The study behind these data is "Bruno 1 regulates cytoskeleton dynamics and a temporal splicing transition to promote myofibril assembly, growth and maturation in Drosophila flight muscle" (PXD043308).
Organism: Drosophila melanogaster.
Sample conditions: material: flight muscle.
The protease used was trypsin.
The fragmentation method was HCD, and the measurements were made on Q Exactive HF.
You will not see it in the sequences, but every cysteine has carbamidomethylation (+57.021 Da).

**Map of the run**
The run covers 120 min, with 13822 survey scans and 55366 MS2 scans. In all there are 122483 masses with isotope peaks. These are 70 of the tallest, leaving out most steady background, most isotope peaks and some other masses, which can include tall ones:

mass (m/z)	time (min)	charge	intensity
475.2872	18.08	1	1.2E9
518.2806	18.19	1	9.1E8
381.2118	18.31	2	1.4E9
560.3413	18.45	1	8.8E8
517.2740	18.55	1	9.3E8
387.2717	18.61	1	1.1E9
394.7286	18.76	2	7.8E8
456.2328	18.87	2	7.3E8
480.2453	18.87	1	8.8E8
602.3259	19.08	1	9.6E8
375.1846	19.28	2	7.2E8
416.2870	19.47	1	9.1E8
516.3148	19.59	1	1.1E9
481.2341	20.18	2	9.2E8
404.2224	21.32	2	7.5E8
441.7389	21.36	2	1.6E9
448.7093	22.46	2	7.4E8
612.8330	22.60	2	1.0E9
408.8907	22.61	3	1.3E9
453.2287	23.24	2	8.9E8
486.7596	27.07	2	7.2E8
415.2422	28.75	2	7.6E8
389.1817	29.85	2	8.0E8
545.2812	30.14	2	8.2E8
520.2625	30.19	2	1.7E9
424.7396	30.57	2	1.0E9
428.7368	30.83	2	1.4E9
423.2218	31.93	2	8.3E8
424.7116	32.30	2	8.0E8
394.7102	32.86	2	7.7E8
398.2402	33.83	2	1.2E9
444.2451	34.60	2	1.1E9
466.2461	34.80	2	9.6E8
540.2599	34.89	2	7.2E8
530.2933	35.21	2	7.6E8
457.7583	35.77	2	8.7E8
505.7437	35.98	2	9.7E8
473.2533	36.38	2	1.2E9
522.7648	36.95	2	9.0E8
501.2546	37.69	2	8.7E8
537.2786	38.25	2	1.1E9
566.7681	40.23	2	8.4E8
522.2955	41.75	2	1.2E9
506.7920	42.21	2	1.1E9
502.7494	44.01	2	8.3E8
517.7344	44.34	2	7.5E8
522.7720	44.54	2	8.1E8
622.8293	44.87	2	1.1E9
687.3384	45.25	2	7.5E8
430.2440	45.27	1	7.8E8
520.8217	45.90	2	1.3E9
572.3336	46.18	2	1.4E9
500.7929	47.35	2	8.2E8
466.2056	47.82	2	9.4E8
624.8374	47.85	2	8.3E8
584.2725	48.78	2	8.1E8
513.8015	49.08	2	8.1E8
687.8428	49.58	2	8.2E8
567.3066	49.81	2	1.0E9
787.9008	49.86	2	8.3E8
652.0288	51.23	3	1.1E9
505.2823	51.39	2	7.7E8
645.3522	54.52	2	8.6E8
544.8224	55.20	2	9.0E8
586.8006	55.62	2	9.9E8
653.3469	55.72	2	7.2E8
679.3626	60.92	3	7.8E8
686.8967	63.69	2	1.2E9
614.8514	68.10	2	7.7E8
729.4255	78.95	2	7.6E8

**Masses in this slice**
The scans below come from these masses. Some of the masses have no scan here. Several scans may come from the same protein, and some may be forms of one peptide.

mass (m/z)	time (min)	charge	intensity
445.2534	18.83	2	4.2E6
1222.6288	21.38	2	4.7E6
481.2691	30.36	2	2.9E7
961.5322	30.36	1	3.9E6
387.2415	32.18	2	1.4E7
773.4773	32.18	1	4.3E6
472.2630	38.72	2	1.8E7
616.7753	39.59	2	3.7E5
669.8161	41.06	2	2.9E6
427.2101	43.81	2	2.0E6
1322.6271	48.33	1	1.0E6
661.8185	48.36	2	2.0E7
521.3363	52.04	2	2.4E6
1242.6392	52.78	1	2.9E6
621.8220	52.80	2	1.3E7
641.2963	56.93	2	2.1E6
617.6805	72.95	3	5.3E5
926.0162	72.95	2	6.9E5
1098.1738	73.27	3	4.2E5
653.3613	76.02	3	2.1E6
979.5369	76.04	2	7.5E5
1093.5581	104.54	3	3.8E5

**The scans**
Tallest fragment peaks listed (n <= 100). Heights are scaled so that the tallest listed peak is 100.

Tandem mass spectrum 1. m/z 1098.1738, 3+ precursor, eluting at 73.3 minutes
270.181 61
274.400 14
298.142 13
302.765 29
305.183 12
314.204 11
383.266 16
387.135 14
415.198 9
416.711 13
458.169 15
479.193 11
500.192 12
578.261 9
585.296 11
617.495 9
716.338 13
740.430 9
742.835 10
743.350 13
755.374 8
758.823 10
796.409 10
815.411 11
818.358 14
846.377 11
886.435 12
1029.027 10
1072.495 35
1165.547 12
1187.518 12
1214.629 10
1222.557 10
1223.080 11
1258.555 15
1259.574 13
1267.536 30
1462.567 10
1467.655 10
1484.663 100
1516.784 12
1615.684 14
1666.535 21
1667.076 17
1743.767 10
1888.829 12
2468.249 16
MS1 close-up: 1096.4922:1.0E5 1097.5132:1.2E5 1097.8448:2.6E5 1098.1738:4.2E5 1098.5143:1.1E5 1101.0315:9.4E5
Suggested sequence: GLVILN(+0.98)FPCNQFGSQMPEADGEAMVCHLR isolated at M+1 (prob. 0.75) or GLVILNFPCNQFGSQMPEADGEAMVCHLR isolated at M+2 (prob. 0.15)
The extra dalton could be deamidation or an isotope peak.
Protein: Glutathione peroxidase (CG12013, Q86NS7)
What each peak is for the leading candidate: 585.296 -> y4 | 815.411 -> y6 | 886.435 -> y7 | 1072.495 -> y9 | 1187.518 -> y10 | 1258.555 -> y11 | 1484.663 -> y13 | 742.835 -> y13²⁺ | 1615.684 -> y14 | 1743.767 -> y15 | 1267.536 -> y22²⁺ | 270.181 -> b3 | 383.266 -> b4 | 1467.655 -> y13-NH3 | 740.430 -> b7-H2O | 298.142 -> int(PEA) | 500.192 -> int(PCNQ)

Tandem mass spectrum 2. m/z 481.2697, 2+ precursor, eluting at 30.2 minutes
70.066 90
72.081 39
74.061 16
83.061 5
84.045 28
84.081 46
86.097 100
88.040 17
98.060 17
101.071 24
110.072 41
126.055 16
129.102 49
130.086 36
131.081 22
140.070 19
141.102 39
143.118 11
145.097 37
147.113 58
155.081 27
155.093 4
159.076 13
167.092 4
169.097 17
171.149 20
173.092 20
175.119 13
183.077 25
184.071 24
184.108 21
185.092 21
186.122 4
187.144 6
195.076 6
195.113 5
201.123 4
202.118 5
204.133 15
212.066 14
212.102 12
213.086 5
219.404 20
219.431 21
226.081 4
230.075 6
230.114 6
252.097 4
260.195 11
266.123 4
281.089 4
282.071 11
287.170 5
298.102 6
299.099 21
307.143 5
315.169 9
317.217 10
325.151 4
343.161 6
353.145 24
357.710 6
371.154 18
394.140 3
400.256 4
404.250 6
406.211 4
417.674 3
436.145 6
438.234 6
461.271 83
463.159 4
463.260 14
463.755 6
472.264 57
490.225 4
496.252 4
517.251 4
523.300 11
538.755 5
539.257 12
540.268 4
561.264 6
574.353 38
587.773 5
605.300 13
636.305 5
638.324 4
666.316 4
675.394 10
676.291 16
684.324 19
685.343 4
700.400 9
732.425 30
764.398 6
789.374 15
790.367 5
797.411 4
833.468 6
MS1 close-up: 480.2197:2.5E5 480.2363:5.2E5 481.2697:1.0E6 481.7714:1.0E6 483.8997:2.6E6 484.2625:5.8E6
Suggested sequence: QTGTLGSGIK (prob. 0.99)
Protein: Glutathione peroxidase (CG12013, Q86NS7)
What each peak is: 147.113 -> y1 | 260.195 -> y2 | 317.217 -> y3 | 404.250 -> y4 | 461.271 -> y5 | 574.353 -> y6 | 675.394 -> y7 | 732.425 -> y8 | 833.468 -> y9 | 230.114 -> b2 | 129.102 -> y1-H2O | 130.086 -> y1-NH3 | 357.710 -> y8-H2O²⁺ | 212.102 -> b2-H2O | 213.086 -> b2-NH3 | 371.154 -> b4-NH3 | 540.268 -> b6-H2O | 684.324 -> b8-H2O | 797.411 -> b9-H2O | 101.071 -> a1 | 202.118 -> a2 | 472.264 -> prec-H2O²⁺ | 74.061 -> T immonium | 84.045 -> Q-NH3 immonium | 84.081 -> K-NH3 immonium | 86.097 -> L/I immonium

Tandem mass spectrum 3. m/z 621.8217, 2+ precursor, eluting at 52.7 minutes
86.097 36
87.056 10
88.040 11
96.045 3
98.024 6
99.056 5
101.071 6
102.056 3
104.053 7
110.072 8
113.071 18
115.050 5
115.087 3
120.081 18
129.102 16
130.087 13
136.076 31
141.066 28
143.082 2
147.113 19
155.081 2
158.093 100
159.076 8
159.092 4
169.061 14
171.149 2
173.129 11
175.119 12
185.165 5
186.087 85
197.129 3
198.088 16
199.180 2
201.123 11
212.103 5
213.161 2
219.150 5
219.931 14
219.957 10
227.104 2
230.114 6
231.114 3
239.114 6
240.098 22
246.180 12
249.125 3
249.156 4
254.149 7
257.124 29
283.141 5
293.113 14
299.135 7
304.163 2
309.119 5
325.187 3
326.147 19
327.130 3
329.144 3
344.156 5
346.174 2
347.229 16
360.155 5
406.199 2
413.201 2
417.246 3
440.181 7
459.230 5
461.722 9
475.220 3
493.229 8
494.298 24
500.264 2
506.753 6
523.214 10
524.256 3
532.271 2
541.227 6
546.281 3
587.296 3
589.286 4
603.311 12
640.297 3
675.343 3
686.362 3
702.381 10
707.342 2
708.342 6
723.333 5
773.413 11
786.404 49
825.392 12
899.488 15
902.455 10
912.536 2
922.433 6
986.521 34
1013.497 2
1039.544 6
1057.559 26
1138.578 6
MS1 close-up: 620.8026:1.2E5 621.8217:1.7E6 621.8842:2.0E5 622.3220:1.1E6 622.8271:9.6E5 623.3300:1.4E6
Suggested sequence: NAASIYEFTVK (prob. 0.99)
Protein: Glutathione peroxidase (CG12013, Q86NS7)
What each peak is: 147.113 -> y1 | 246.180 -> y2 | 347.229 -> y3 | 494.298 -> y4 | 786.404 -> y6 | 899.488 -> y7 | 986.521 -> y8 | 1057.559 -> y9 | 186.087 -> b2 | 257.124 -> b3 | 344.156 -> b4 | 129.102 -> y1-H2O | 130.087 -> y1-NH3 | 1039.544 -> y9-H2O | 169.061 -> b2-NH3 | 239.114 -> b3-H2O | 240.098 -> b3-NH3 | 326.147 -> b4-H2O | 327.130 -> b4-NH3 | 87.056 -> a1 | 158.093 -> a2 | 115.087 -> int(AA-CO) | 141.066 -> int(AS-H2O) | 143.082 -> int(AA) | 159.076 -> int(AS) | 173.129 -> int(SI-CO) | 201.123 -> int(SI) | 212.103 -> int(AAS-H2O) | 230.114 -> int(AAS) | 231.114 -> int(FT-H2O) | 249.125 -> int(FT) | 293.113 -> int(YE) | 406.199 -> int(IYE) | 440.181 -> int(YEF) | 493.229 -> int(SIYE) | 541.227 -> int(YEFT) | 86.097 -> L/I immonium | 102.056 -> E immonium | 120.081 -> F immonium | 136.076 -> Y immonium

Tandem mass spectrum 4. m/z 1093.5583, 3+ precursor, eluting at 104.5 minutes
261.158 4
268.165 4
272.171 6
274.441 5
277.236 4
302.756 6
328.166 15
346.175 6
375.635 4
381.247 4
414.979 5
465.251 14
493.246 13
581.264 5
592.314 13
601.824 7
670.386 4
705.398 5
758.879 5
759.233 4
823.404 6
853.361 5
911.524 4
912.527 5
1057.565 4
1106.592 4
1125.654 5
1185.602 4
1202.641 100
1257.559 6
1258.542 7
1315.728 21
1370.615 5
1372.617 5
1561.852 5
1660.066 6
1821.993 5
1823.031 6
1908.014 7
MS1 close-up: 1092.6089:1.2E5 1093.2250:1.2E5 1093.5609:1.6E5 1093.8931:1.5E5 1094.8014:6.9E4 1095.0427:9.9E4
Suggested sequence: FLYENDADFAAIPTFFVLPGLLLQMSTDK isolated at M+2 (prob. 0.90)
Protein: Peroxisomal multifunctional enzyme type 2 (Mfe2, Q9VXJ0)
What each peak is: 581.264 -> y5 | 1202.641 -> y11 | 601.824 -> y11²⁺ | 1315.728 -> y12 | 1561.852 -> y14 | 261.158 -> b2 | 853.361 -> b7 | 1257.559 -> b11 | 1370.615 -> b12 | 1185.602 -> y11-NH3 | 268.165 -> int(LPG) | 328.166 -> int(PTF-H2O) | 346.175 -> int(PTF) | 381.247 -> int(LPGL) | 493.246 -> int(PTFF) | 592.314 -> int(PTFFV) | 705.398 -> int(PTFFVL)

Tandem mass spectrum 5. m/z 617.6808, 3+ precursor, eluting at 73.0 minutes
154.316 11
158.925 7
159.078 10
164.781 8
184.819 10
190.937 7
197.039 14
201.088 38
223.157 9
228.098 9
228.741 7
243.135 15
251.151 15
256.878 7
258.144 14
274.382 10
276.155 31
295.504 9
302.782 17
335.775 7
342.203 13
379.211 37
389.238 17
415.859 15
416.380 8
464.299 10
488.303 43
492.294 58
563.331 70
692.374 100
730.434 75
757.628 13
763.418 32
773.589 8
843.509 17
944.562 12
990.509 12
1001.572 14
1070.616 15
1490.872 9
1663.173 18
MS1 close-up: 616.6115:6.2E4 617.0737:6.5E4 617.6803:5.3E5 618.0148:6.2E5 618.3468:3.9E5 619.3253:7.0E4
Suggested sequence: HLGAIAEASGTLLEVLEK (prob. 0.99)
Protein: Peroxisomal multifunctional enzyme type 2 (Mfe2, Q9VXJ0)
What each peak is: 276.155 -> y2 | 389.238 -> y3 | 488.303 -> y4 | 730.434 -> y6 | 843.509 -> y7 | 944.562 -> y8 | 1001.572 -> y9 | 251.151 -> b2 | 379.211 -> b4 | 492.294 -> b5 | 563.331 -> b6 | 692.374 -> b7 | 763.418 -> b8 | 258.144 -> y2-H2O | 1070.616 -> y10-H2O | 990.509 -> b11-H2O | 223.157 -> a2 | 464.299 -> a5 | 159.078 -> int(AS) | 201.088 -> int(AE) | 243.135 -> int(LE) | 342.203 -> int(LEV)

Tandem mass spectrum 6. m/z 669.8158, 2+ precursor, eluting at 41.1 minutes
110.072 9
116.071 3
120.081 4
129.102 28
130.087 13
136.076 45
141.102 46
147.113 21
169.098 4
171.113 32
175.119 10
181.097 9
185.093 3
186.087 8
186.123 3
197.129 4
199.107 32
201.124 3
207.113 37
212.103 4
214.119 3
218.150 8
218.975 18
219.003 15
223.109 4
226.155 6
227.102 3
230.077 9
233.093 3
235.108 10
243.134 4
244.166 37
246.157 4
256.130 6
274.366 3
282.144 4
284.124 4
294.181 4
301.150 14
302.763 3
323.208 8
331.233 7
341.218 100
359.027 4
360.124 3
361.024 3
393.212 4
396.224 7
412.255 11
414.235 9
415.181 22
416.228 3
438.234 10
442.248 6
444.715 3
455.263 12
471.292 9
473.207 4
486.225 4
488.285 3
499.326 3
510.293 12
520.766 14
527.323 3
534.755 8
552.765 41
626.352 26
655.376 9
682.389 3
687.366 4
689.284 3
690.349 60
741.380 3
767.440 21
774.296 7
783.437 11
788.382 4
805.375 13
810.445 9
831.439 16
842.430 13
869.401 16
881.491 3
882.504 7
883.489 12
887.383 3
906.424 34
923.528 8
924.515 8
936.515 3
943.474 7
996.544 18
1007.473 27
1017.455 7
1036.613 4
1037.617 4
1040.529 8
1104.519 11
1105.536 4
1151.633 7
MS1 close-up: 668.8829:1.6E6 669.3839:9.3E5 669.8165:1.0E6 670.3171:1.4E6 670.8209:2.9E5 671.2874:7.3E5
Suggested sequence: YAPTTDPM(+15.99)DIAK (prob. 0.99)
Protein: Glutathione peroxidase (CG12013, Q86NS7)
What each peak is: 147.113 -> y1 | 218.150 -> y2 | 331.233 -> y3 | 690.349 -> y6 | 805.375 -> y7 | 906.424 -> y8 | 1007.473 -> y9 | 1104.519 -> y10 | 552.765 -> y10²⁺ | 235.108 -> b2 | 129.102 -> y1-H2O | 130.087 -> y1-NH3 | 201.124 -> y2-NH3 | 626.352 -> y6-CH4SO | 741.380 -> y7-CH4SO | 842.430 -> y8-CH4SO | 943.474 -> y9-CH4SO | 1040.529 -> y10-CH4SO | 520.766 -> y10-CH4SO²⁺ | 207.113 -> a2 | 360.124 -> int(DPM(+15.99)) | 415.181 -> int(PTTD) | 473.207 -> int(PM(+15.99)DI) | 136.076 -> Y immonium

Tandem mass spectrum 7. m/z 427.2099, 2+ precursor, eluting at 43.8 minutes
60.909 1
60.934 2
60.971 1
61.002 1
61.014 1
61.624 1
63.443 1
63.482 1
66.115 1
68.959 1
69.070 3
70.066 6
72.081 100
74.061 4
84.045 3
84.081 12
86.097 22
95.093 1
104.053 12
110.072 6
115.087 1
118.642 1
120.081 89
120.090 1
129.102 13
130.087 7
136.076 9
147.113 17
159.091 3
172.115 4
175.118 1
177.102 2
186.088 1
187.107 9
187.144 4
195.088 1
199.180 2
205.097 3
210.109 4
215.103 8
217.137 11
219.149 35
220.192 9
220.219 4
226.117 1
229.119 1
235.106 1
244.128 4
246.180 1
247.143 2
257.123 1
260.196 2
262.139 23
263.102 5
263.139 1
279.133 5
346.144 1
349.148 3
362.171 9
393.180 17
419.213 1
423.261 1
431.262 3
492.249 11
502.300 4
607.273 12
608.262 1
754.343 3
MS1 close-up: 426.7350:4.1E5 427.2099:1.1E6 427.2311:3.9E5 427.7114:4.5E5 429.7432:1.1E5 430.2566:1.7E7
Suggested sequence: VFDVMDK (prob. 0.99)
Protein: Peroxisomal multifunctional enzyme type 2 (Mfe2, Q9VXJ0)
What each peak is: 147.113 -> y1 | 262.139 -> y2 | 393.180 -> y3 | 492.249 -> y4 | 607.273 -> y5 | 754.343 -> y6 | 247.143 -> b2 | 362.171 -> b3 | 129.102 -> y1-H2O | 130.087 -> y1-NH3 | 244.128 -> y2-H2O | 219.149 -> a2 | 187.107 -> int(DV-CO) | 215.103 -> int(DV) | 235.106 -> int(FD-CO) | 263.102 -> int(FD) | 346.144 -> int(DVM) | 72.081 -> V immonium | 84.081 -> K-NH3 immonium | 104.053 -> M immonium | 120.081 -> F immonium

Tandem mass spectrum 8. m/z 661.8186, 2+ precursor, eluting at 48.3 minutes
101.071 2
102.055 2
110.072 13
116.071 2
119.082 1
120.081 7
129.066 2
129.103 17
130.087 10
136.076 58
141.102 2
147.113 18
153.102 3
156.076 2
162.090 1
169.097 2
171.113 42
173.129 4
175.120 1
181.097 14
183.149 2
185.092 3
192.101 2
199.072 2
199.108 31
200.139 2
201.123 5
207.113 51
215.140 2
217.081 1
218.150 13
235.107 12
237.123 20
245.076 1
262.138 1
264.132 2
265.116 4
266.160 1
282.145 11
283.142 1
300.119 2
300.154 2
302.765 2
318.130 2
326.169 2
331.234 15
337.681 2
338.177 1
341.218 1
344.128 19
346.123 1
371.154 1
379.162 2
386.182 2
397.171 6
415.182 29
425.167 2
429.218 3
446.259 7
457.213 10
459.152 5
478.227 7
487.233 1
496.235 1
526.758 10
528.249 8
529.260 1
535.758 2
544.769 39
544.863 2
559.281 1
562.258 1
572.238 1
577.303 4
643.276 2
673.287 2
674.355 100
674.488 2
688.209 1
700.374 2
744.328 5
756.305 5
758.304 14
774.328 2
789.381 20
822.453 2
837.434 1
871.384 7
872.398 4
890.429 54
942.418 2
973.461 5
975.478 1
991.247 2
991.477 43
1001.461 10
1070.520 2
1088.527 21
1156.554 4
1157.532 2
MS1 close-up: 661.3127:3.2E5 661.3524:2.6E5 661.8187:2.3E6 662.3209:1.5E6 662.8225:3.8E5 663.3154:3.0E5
Compared with scan 6, this peptide measures about 15.99 Da lighter. The peaks in common include that scan's b2, y1, y2 and y3. Shifted by that mass: that scan's y6 to 674.355, y7 to 789.381, y8 to 890.429, y9 to 991.477, y10 to 1088.527.
Suggested sequence: YAPTTDPMDIAK (prob. 0.99)
Protein: Glutathione peroxidase (CG12013, Q86NS7)
What each peak is: 147.113 -> y1 | 218.150 -> y2 | 331.234 -> y3 | 446.259 -> y4 | 577.303 -> y5 | 674.355 -> y6 | 337.681 -> y6²⁺ | 789.381 -> y7 | 890.429 -> y8 | 991.477 -> y9 | 1088.527 -> y10 | 544.769 -> y10²⁺ | 235.107 -> b2 | 129.103 -> y1-H2O | 130.087 -> y1-NH3 | 200.139 -> y2-H2O | 201.123 -> y2-NH3 | 973.461 -> y9-H2O | 487.233 -> y9-H2O²⁺ | 1070.520 -> y10-H2O | 535.758 -> y10-H2O²⁺ | 207.113 -> a2 | 141.102 -> int(AP-CO) | 169.097 -> int(AP) | 171.113 -> int(PT-CO) | 181.097 -> int(PT-H2O) | 199.072 -> int(TD-H2O) | 199.108 -> int(PT) | 217.081 -> int(TD) | 282.145 -> int(PTT-H2O) | 300.119 -> int(TTD-H2O) | 300.154 -> int(PTT) | 318.130 -> int(TTD) | 344.128 -> int(DPM) | 415.182 -> int(PTTD) | 457.213 -> int(PMDI) | 459.152 -> int(DPMD) | 528.249 -> int(PMDIA) | 643.276 -> int(PTTDPM) | 136.076 -> Y immonium

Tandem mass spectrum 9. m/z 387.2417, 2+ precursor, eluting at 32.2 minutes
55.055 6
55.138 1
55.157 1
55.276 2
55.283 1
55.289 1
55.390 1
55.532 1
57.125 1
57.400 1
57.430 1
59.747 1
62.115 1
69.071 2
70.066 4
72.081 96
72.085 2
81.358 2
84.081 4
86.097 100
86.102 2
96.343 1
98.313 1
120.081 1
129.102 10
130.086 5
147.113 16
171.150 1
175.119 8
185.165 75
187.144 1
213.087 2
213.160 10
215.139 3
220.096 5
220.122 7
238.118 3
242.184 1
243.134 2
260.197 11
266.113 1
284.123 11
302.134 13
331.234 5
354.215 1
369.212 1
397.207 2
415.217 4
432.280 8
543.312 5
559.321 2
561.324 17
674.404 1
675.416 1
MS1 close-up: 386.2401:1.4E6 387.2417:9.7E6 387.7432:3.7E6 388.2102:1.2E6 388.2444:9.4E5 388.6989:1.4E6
Suggested sequence: VIETAIK (prob. 0.99)
Protein: Peroxisomal multifunctional enzyme type 2 (Mfe2, Q9VXJ0)
What each peak is: 147.113 -> y1 | 260.197 -> y2 | 331.234 -> y3 | 432.280 -> y4 | 561.324 -> y5 | 674.404 -> y6 | 213.160 -> b2 | 129.102 -> y1-H2O | 130.086 -> y1-NH3 | 543.312 -> y5-H2O | 185.165 -> a2 | 215.139 -> int(IE-CO) | 243.134 -> int(IE) | 284.123 -> int(ETA-H2O) | 302.134 -> int(ETA) | 415.217 -> int(IETA) | 72.081 -> V immonium | 84.081 -> K-NH3 immonium | 86.097 -> L/I immonium

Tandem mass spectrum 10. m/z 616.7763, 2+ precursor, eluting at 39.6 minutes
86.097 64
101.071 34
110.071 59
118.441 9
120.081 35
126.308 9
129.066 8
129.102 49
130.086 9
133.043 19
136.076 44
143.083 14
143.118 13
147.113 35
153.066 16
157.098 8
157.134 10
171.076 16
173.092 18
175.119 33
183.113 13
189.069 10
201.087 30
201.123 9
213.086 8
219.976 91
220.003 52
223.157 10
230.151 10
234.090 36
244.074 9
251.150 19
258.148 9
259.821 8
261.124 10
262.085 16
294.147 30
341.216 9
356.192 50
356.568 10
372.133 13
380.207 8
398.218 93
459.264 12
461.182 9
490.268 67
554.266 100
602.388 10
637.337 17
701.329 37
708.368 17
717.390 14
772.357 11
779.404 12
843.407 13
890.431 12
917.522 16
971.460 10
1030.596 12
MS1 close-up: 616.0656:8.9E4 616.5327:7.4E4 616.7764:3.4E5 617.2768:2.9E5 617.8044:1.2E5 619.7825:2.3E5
Suggested sequence: CTQAAFPYM(+15.99)K (prob. 0.99)
Protein: Peroxisomal multifunctional enzyme type 2 (Mfe2, Q9VXJ0)
What each peak is: 147.113 -> y1 | 294.147 -> y2 | 554.266 -> y4 | 701.329 -> y5 | 772.357 -> y6 | 843.407 -> y7 | 971.460 -> y8 | 262.085 -> b2 | 461.182 -> b4 | 129.102 -> y1-H2O | 130.086 -> y1-NH3 | 230.151 -> y2-CH4SO | 490.268 -> y4-CH4SO | 637.337 -> y5-CH4SO | 708.368 -> y6-CH4SO | 779.404 -> y7-CH4SO | 244.074 -> b2-H2O | 372.133 -> b3-H2O | 133.043 -> a1 | 234.090 -> a2 | 101.071 -> Q immonium | 120.081 -> F immonium | 136.076 -> Y immonium

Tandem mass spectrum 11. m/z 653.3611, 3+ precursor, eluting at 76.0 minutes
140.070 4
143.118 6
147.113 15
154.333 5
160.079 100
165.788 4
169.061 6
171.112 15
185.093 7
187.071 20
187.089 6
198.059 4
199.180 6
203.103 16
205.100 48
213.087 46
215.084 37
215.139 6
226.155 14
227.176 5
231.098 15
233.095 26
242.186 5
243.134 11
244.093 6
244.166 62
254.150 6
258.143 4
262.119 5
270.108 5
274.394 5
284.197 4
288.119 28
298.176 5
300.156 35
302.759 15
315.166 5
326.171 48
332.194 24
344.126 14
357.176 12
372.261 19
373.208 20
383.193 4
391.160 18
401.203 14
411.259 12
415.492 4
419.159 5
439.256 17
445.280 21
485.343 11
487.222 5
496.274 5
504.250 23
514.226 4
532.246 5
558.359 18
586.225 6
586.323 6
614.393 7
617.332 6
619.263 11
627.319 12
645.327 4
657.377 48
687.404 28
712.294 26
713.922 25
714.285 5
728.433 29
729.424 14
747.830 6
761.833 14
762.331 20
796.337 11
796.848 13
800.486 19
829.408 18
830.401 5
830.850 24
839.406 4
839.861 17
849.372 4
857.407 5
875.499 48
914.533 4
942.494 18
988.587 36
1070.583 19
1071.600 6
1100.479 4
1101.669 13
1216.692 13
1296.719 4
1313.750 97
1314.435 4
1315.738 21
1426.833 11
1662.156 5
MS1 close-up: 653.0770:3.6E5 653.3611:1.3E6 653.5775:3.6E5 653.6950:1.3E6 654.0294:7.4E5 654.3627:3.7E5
Suggested sequence: MTEGILPDILFNELKPK (prob. 0.99)
Protein: Peroxisomal multifunctional enzyme type 2 (Mfe2, Q9VXJ0)
What each peak is: 147.113 -> y1 | 244.166 -> y2 | 372.261 -> y3 | 485.343 -> y4 | 614.393 -> y5 | 728.433 -> y6 | 875.499 -> y7 | 988.587 -> y8 | 1101.669 -> y9 | 1216.692 -> y10 | 1313.750 -> y11 | 657.377 -> y11²⁺ | 1426.833 -> y12 | 713.922 -> y12²⁺ | 233.095 -> b2 | 419.159 -> b4 | 532.246 -> b5 | 645.327 -> b6 | 857.407 -> b8 | 226.155 -> y2-H2O | 1296.719 -> y11-NH3 | 215.084 -> b2-H2O | 344.126 -> b3-H2O | 627.319 -> b6-H2O | 839.406 -> b8-H2O | 205.100 -> a2 | 504.250 -> a5 | 617.332 -> a6 | 829.408 -> a8 | 270.108 -> int(TEG-H2O) | 284.197 -> int(GIL) | 288.119 -> int(TEG) | 300.156 -> int(EGI) | 326.171 -> int(LPD) | 357.176 -> int(NEL) | 391.160 -> int(FNE) | 401.203 -> int(TEGI) | 439.256 -> int(ILPD) | 586.323 -> int(PDILF)
Likely interfering peptide: AFDHDGAGSIEHADVSSILEILGQK, charge 4, m/z 653.08; its peaks: 332.194 -> y3 | 445.280 -> y4 | 558.359 -> y5 | 586.225 -> b5 | 687.404 -> y6 | 714.285 -> b7 | 800.486 -> y7

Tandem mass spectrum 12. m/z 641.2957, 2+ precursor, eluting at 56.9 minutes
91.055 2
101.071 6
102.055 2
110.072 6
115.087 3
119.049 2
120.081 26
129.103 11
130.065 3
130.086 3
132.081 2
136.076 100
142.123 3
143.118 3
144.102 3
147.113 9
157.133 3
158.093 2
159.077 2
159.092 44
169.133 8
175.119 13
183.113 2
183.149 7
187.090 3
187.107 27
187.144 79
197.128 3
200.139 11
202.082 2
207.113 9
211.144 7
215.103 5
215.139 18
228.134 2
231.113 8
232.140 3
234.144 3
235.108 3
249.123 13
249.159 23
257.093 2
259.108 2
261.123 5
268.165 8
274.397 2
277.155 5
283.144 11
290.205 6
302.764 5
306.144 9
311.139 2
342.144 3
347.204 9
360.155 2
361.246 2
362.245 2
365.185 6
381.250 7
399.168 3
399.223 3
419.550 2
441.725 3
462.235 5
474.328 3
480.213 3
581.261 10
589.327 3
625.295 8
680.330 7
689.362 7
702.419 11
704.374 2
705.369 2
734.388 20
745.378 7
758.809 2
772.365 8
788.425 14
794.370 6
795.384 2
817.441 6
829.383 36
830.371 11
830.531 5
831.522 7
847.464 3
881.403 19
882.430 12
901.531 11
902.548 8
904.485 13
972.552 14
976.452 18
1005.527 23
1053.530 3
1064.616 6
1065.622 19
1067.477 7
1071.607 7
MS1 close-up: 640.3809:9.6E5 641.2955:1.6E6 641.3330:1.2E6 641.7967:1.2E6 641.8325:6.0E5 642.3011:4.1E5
Suggested sequence: DVWSNVTDMSK (prob. 0.99)
Protein: Peroxisomal multifunctional enzyme type 2 (Mfe2, Q9VXJ0)
What each peak is: 147.113 -> y1 | 234.144 -> y2 | 365.185 -> y3 | 480.213 -> y4 | 581.261 -> y5 | 680.330 -> y6 | 794.370 -> y7 | 881.403 -> y8 | 1067.477 -> y9 | 215.103 -> b2 | 129.103 -> y1-H2O | 130.086 -> y1-NH3 | 187.107 -> a2 | 159.092 -> W immonium
Likely interfering peptide: AAYFGFYDTAR, charge 2, m/z 641.30; its peaks: 175.119 -> y1 | 306.144 -> b3 | 347.204 -> y3 | 625.295 -> y5 | 772.365 -> y6 | 829.383 -> y7 | 976.452 -> y8

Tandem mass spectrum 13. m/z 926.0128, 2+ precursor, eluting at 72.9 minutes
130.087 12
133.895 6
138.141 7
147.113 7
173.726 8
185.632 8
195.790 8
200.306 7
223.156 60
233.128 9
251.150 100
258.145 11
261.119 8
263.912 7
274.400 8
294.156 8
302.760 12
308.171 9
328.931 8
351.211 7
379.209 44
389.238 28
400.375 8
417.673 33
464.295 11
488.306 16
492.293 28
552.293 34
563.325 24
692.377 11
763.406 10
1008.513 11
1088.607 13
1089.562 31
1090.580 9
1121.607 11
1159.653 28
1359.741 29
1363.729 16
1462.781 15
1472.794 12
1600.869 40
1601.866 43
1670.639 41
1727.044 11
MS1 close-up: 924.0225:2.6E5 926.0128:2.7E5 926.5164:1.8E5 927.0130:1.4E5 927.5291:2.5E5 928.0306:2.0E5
Same neutral mass as scan 5, at another charge and at about the same time. Recurring here: that scan's b2, b4, b5, b6, b7, b8, y3 and y4.
Suggested sequence: HLGAIAEASGTLLEVLEK (prob. 0.99)
Protein: Peroxisomal multifunctional enzyme type 2 (Mfe2, Q9VXJ0)
What each peak is: 147.113 -> y1 | 389.238 -> y3 | 488.306 -> y4 | 1088.607 -> y10 | 1159.653 -> y11 | 1359.741 -> y13 | 1472.794 -> y14 | 1600.869 -> y16 | 251.150 -> b2 | 308.171 -> b3 | 379.209 -> b4 | 492.293 -> b5 | 563.325 -> b6 | 692.377 -> b7 | 763.406 -> b8 | 1008.513 -> b11 | 1121.607 -> b12 | 1363.729 -> b14 | 1462.781 -> b15 | 130.087 -> y1-NH3 | 258.145 -> y2-H2O | 552.293 -> b12-H2O²⁺ | 223.156 -> a2 | 351.211 -> a4 | 464.295 -> a5 | 1601.866 -> y16 13C

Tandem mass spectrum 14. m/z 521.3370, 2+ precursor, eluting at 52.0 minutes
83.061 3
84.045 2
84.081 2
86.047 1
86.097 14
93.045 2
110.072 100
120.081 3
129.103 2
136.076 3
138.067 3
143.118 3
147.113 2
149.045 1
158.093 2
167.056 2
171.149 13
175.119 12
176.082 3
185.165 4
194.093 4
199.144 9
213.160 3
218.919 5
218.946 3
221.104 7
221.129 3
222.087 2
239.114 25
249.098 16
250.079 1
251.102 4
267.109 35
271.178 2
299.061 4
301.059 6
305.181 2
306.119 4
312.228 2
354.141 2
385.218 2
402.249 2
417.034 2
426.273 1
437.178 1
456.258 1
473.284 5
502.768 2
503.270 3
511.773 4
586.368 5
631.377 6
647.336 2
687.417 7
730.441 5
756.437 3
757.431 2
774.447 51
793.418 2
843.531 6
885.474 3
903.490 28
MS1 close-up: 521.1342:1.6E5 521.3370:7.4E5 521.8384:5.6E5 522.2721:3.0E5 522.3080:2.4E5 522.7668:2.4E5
Suggested sequence: VVLVVNIASK (prob. 0.90)
Protein: Glutathione peroxidase (CG12013, Q86NS7)
What each peak is: 147.113 -> y1 | 305.181 -> y3 | 631.377 -> y6 | 730.441 -> y7 | 843.531 -> y8 | 199.144 -> b2 | 312.228 -> b3 | 129.103 -> y1-H2O | 171.149 -> a2 | 84.081 -> K-NH3 immonium | 86.097 -> L/I immonium

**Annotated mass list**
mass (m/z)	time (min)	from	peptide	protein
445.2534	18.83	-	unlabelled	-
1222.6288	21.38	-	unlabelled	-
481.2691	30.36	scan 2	QTGTLGSGIK	Glutathione peroxidase (Q86NS7)
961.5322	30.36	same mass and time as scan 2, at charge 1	QTGTLGSGIK	Glutathione peroxidase (Q86NS7)
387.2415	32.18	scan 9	VIETAIK	Mfe2
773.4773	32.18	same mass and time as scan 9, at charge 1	VIETAIK	Mfe2
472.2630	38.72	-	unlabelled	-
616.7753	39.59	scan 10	CTQAAFPYM(+15.99)K	Mfe2
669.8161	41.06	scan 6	YAPTTDPM(+15.99)DIAK	Glutathione peroxidase (Q86NS7)
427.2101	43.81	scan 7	VFDVMDK	Mfe2
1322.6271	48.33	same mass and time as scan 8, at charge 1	YAPTTDPMDIAK	Glutathione peroxidase (Q86NS7)
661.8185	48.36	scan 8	YAPTTDPMDIAK	Glutathione peroxidase (Q86NS7)
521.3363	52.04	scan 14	VVLVVNIASK	Glutathione peroxidase (Q86NS7)
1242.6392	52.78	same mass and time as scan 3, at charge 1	NAASIYEFTVK	Glutathione peroxidase (Q86NS7)
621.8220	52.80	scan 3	NAASIYEFTVK	Glutathione peroxidase (Q86NS7)
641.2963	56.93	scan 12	DVWSNVTDMSK	Mfe2
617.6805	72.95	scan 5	HLGAIAEASGTLLEVLEK	Mfe2
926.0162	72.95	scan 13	HLGAIAEASGTLLEVLEK	Mfe2
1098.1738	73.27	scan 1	GLVILN(+0.98)FPCNQFGSQMPEADGEAMVCHLR isolated at M+1 (uncertain)	Glutathione peroxidase (Q86NS7)
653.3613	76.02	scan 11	MTEGILPDILFNELKPK	Mfe2
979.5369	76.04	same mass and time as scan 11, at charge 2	MTEGILPDILFNELKPK	Mfe2
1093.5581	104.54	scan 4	FLYENDADFAAIPTFFVLPGLLLQMSTDK isolated at M+2	Mfe2

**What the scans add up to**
- Scans 1, 2, 3, 6, 8 and 14: 5 peptides of Glutathione peroxidase (CG12013, Q86NS7). These scans cover residues 78-88, 104-113, 135-163, 194-203 and 221-232 of its 238 residues.
- Scans 4, 5, 7, 9, 10, 11, 12 and 13: 7 peptides of Peroxisomal multifunctional enzyme type 2 (Mfe2, Q9VXJ0). These scans cover residues 85-91, 133-142, 203-219, 275-285, 288-305, 344-372 and 413-419 of its 598 residues.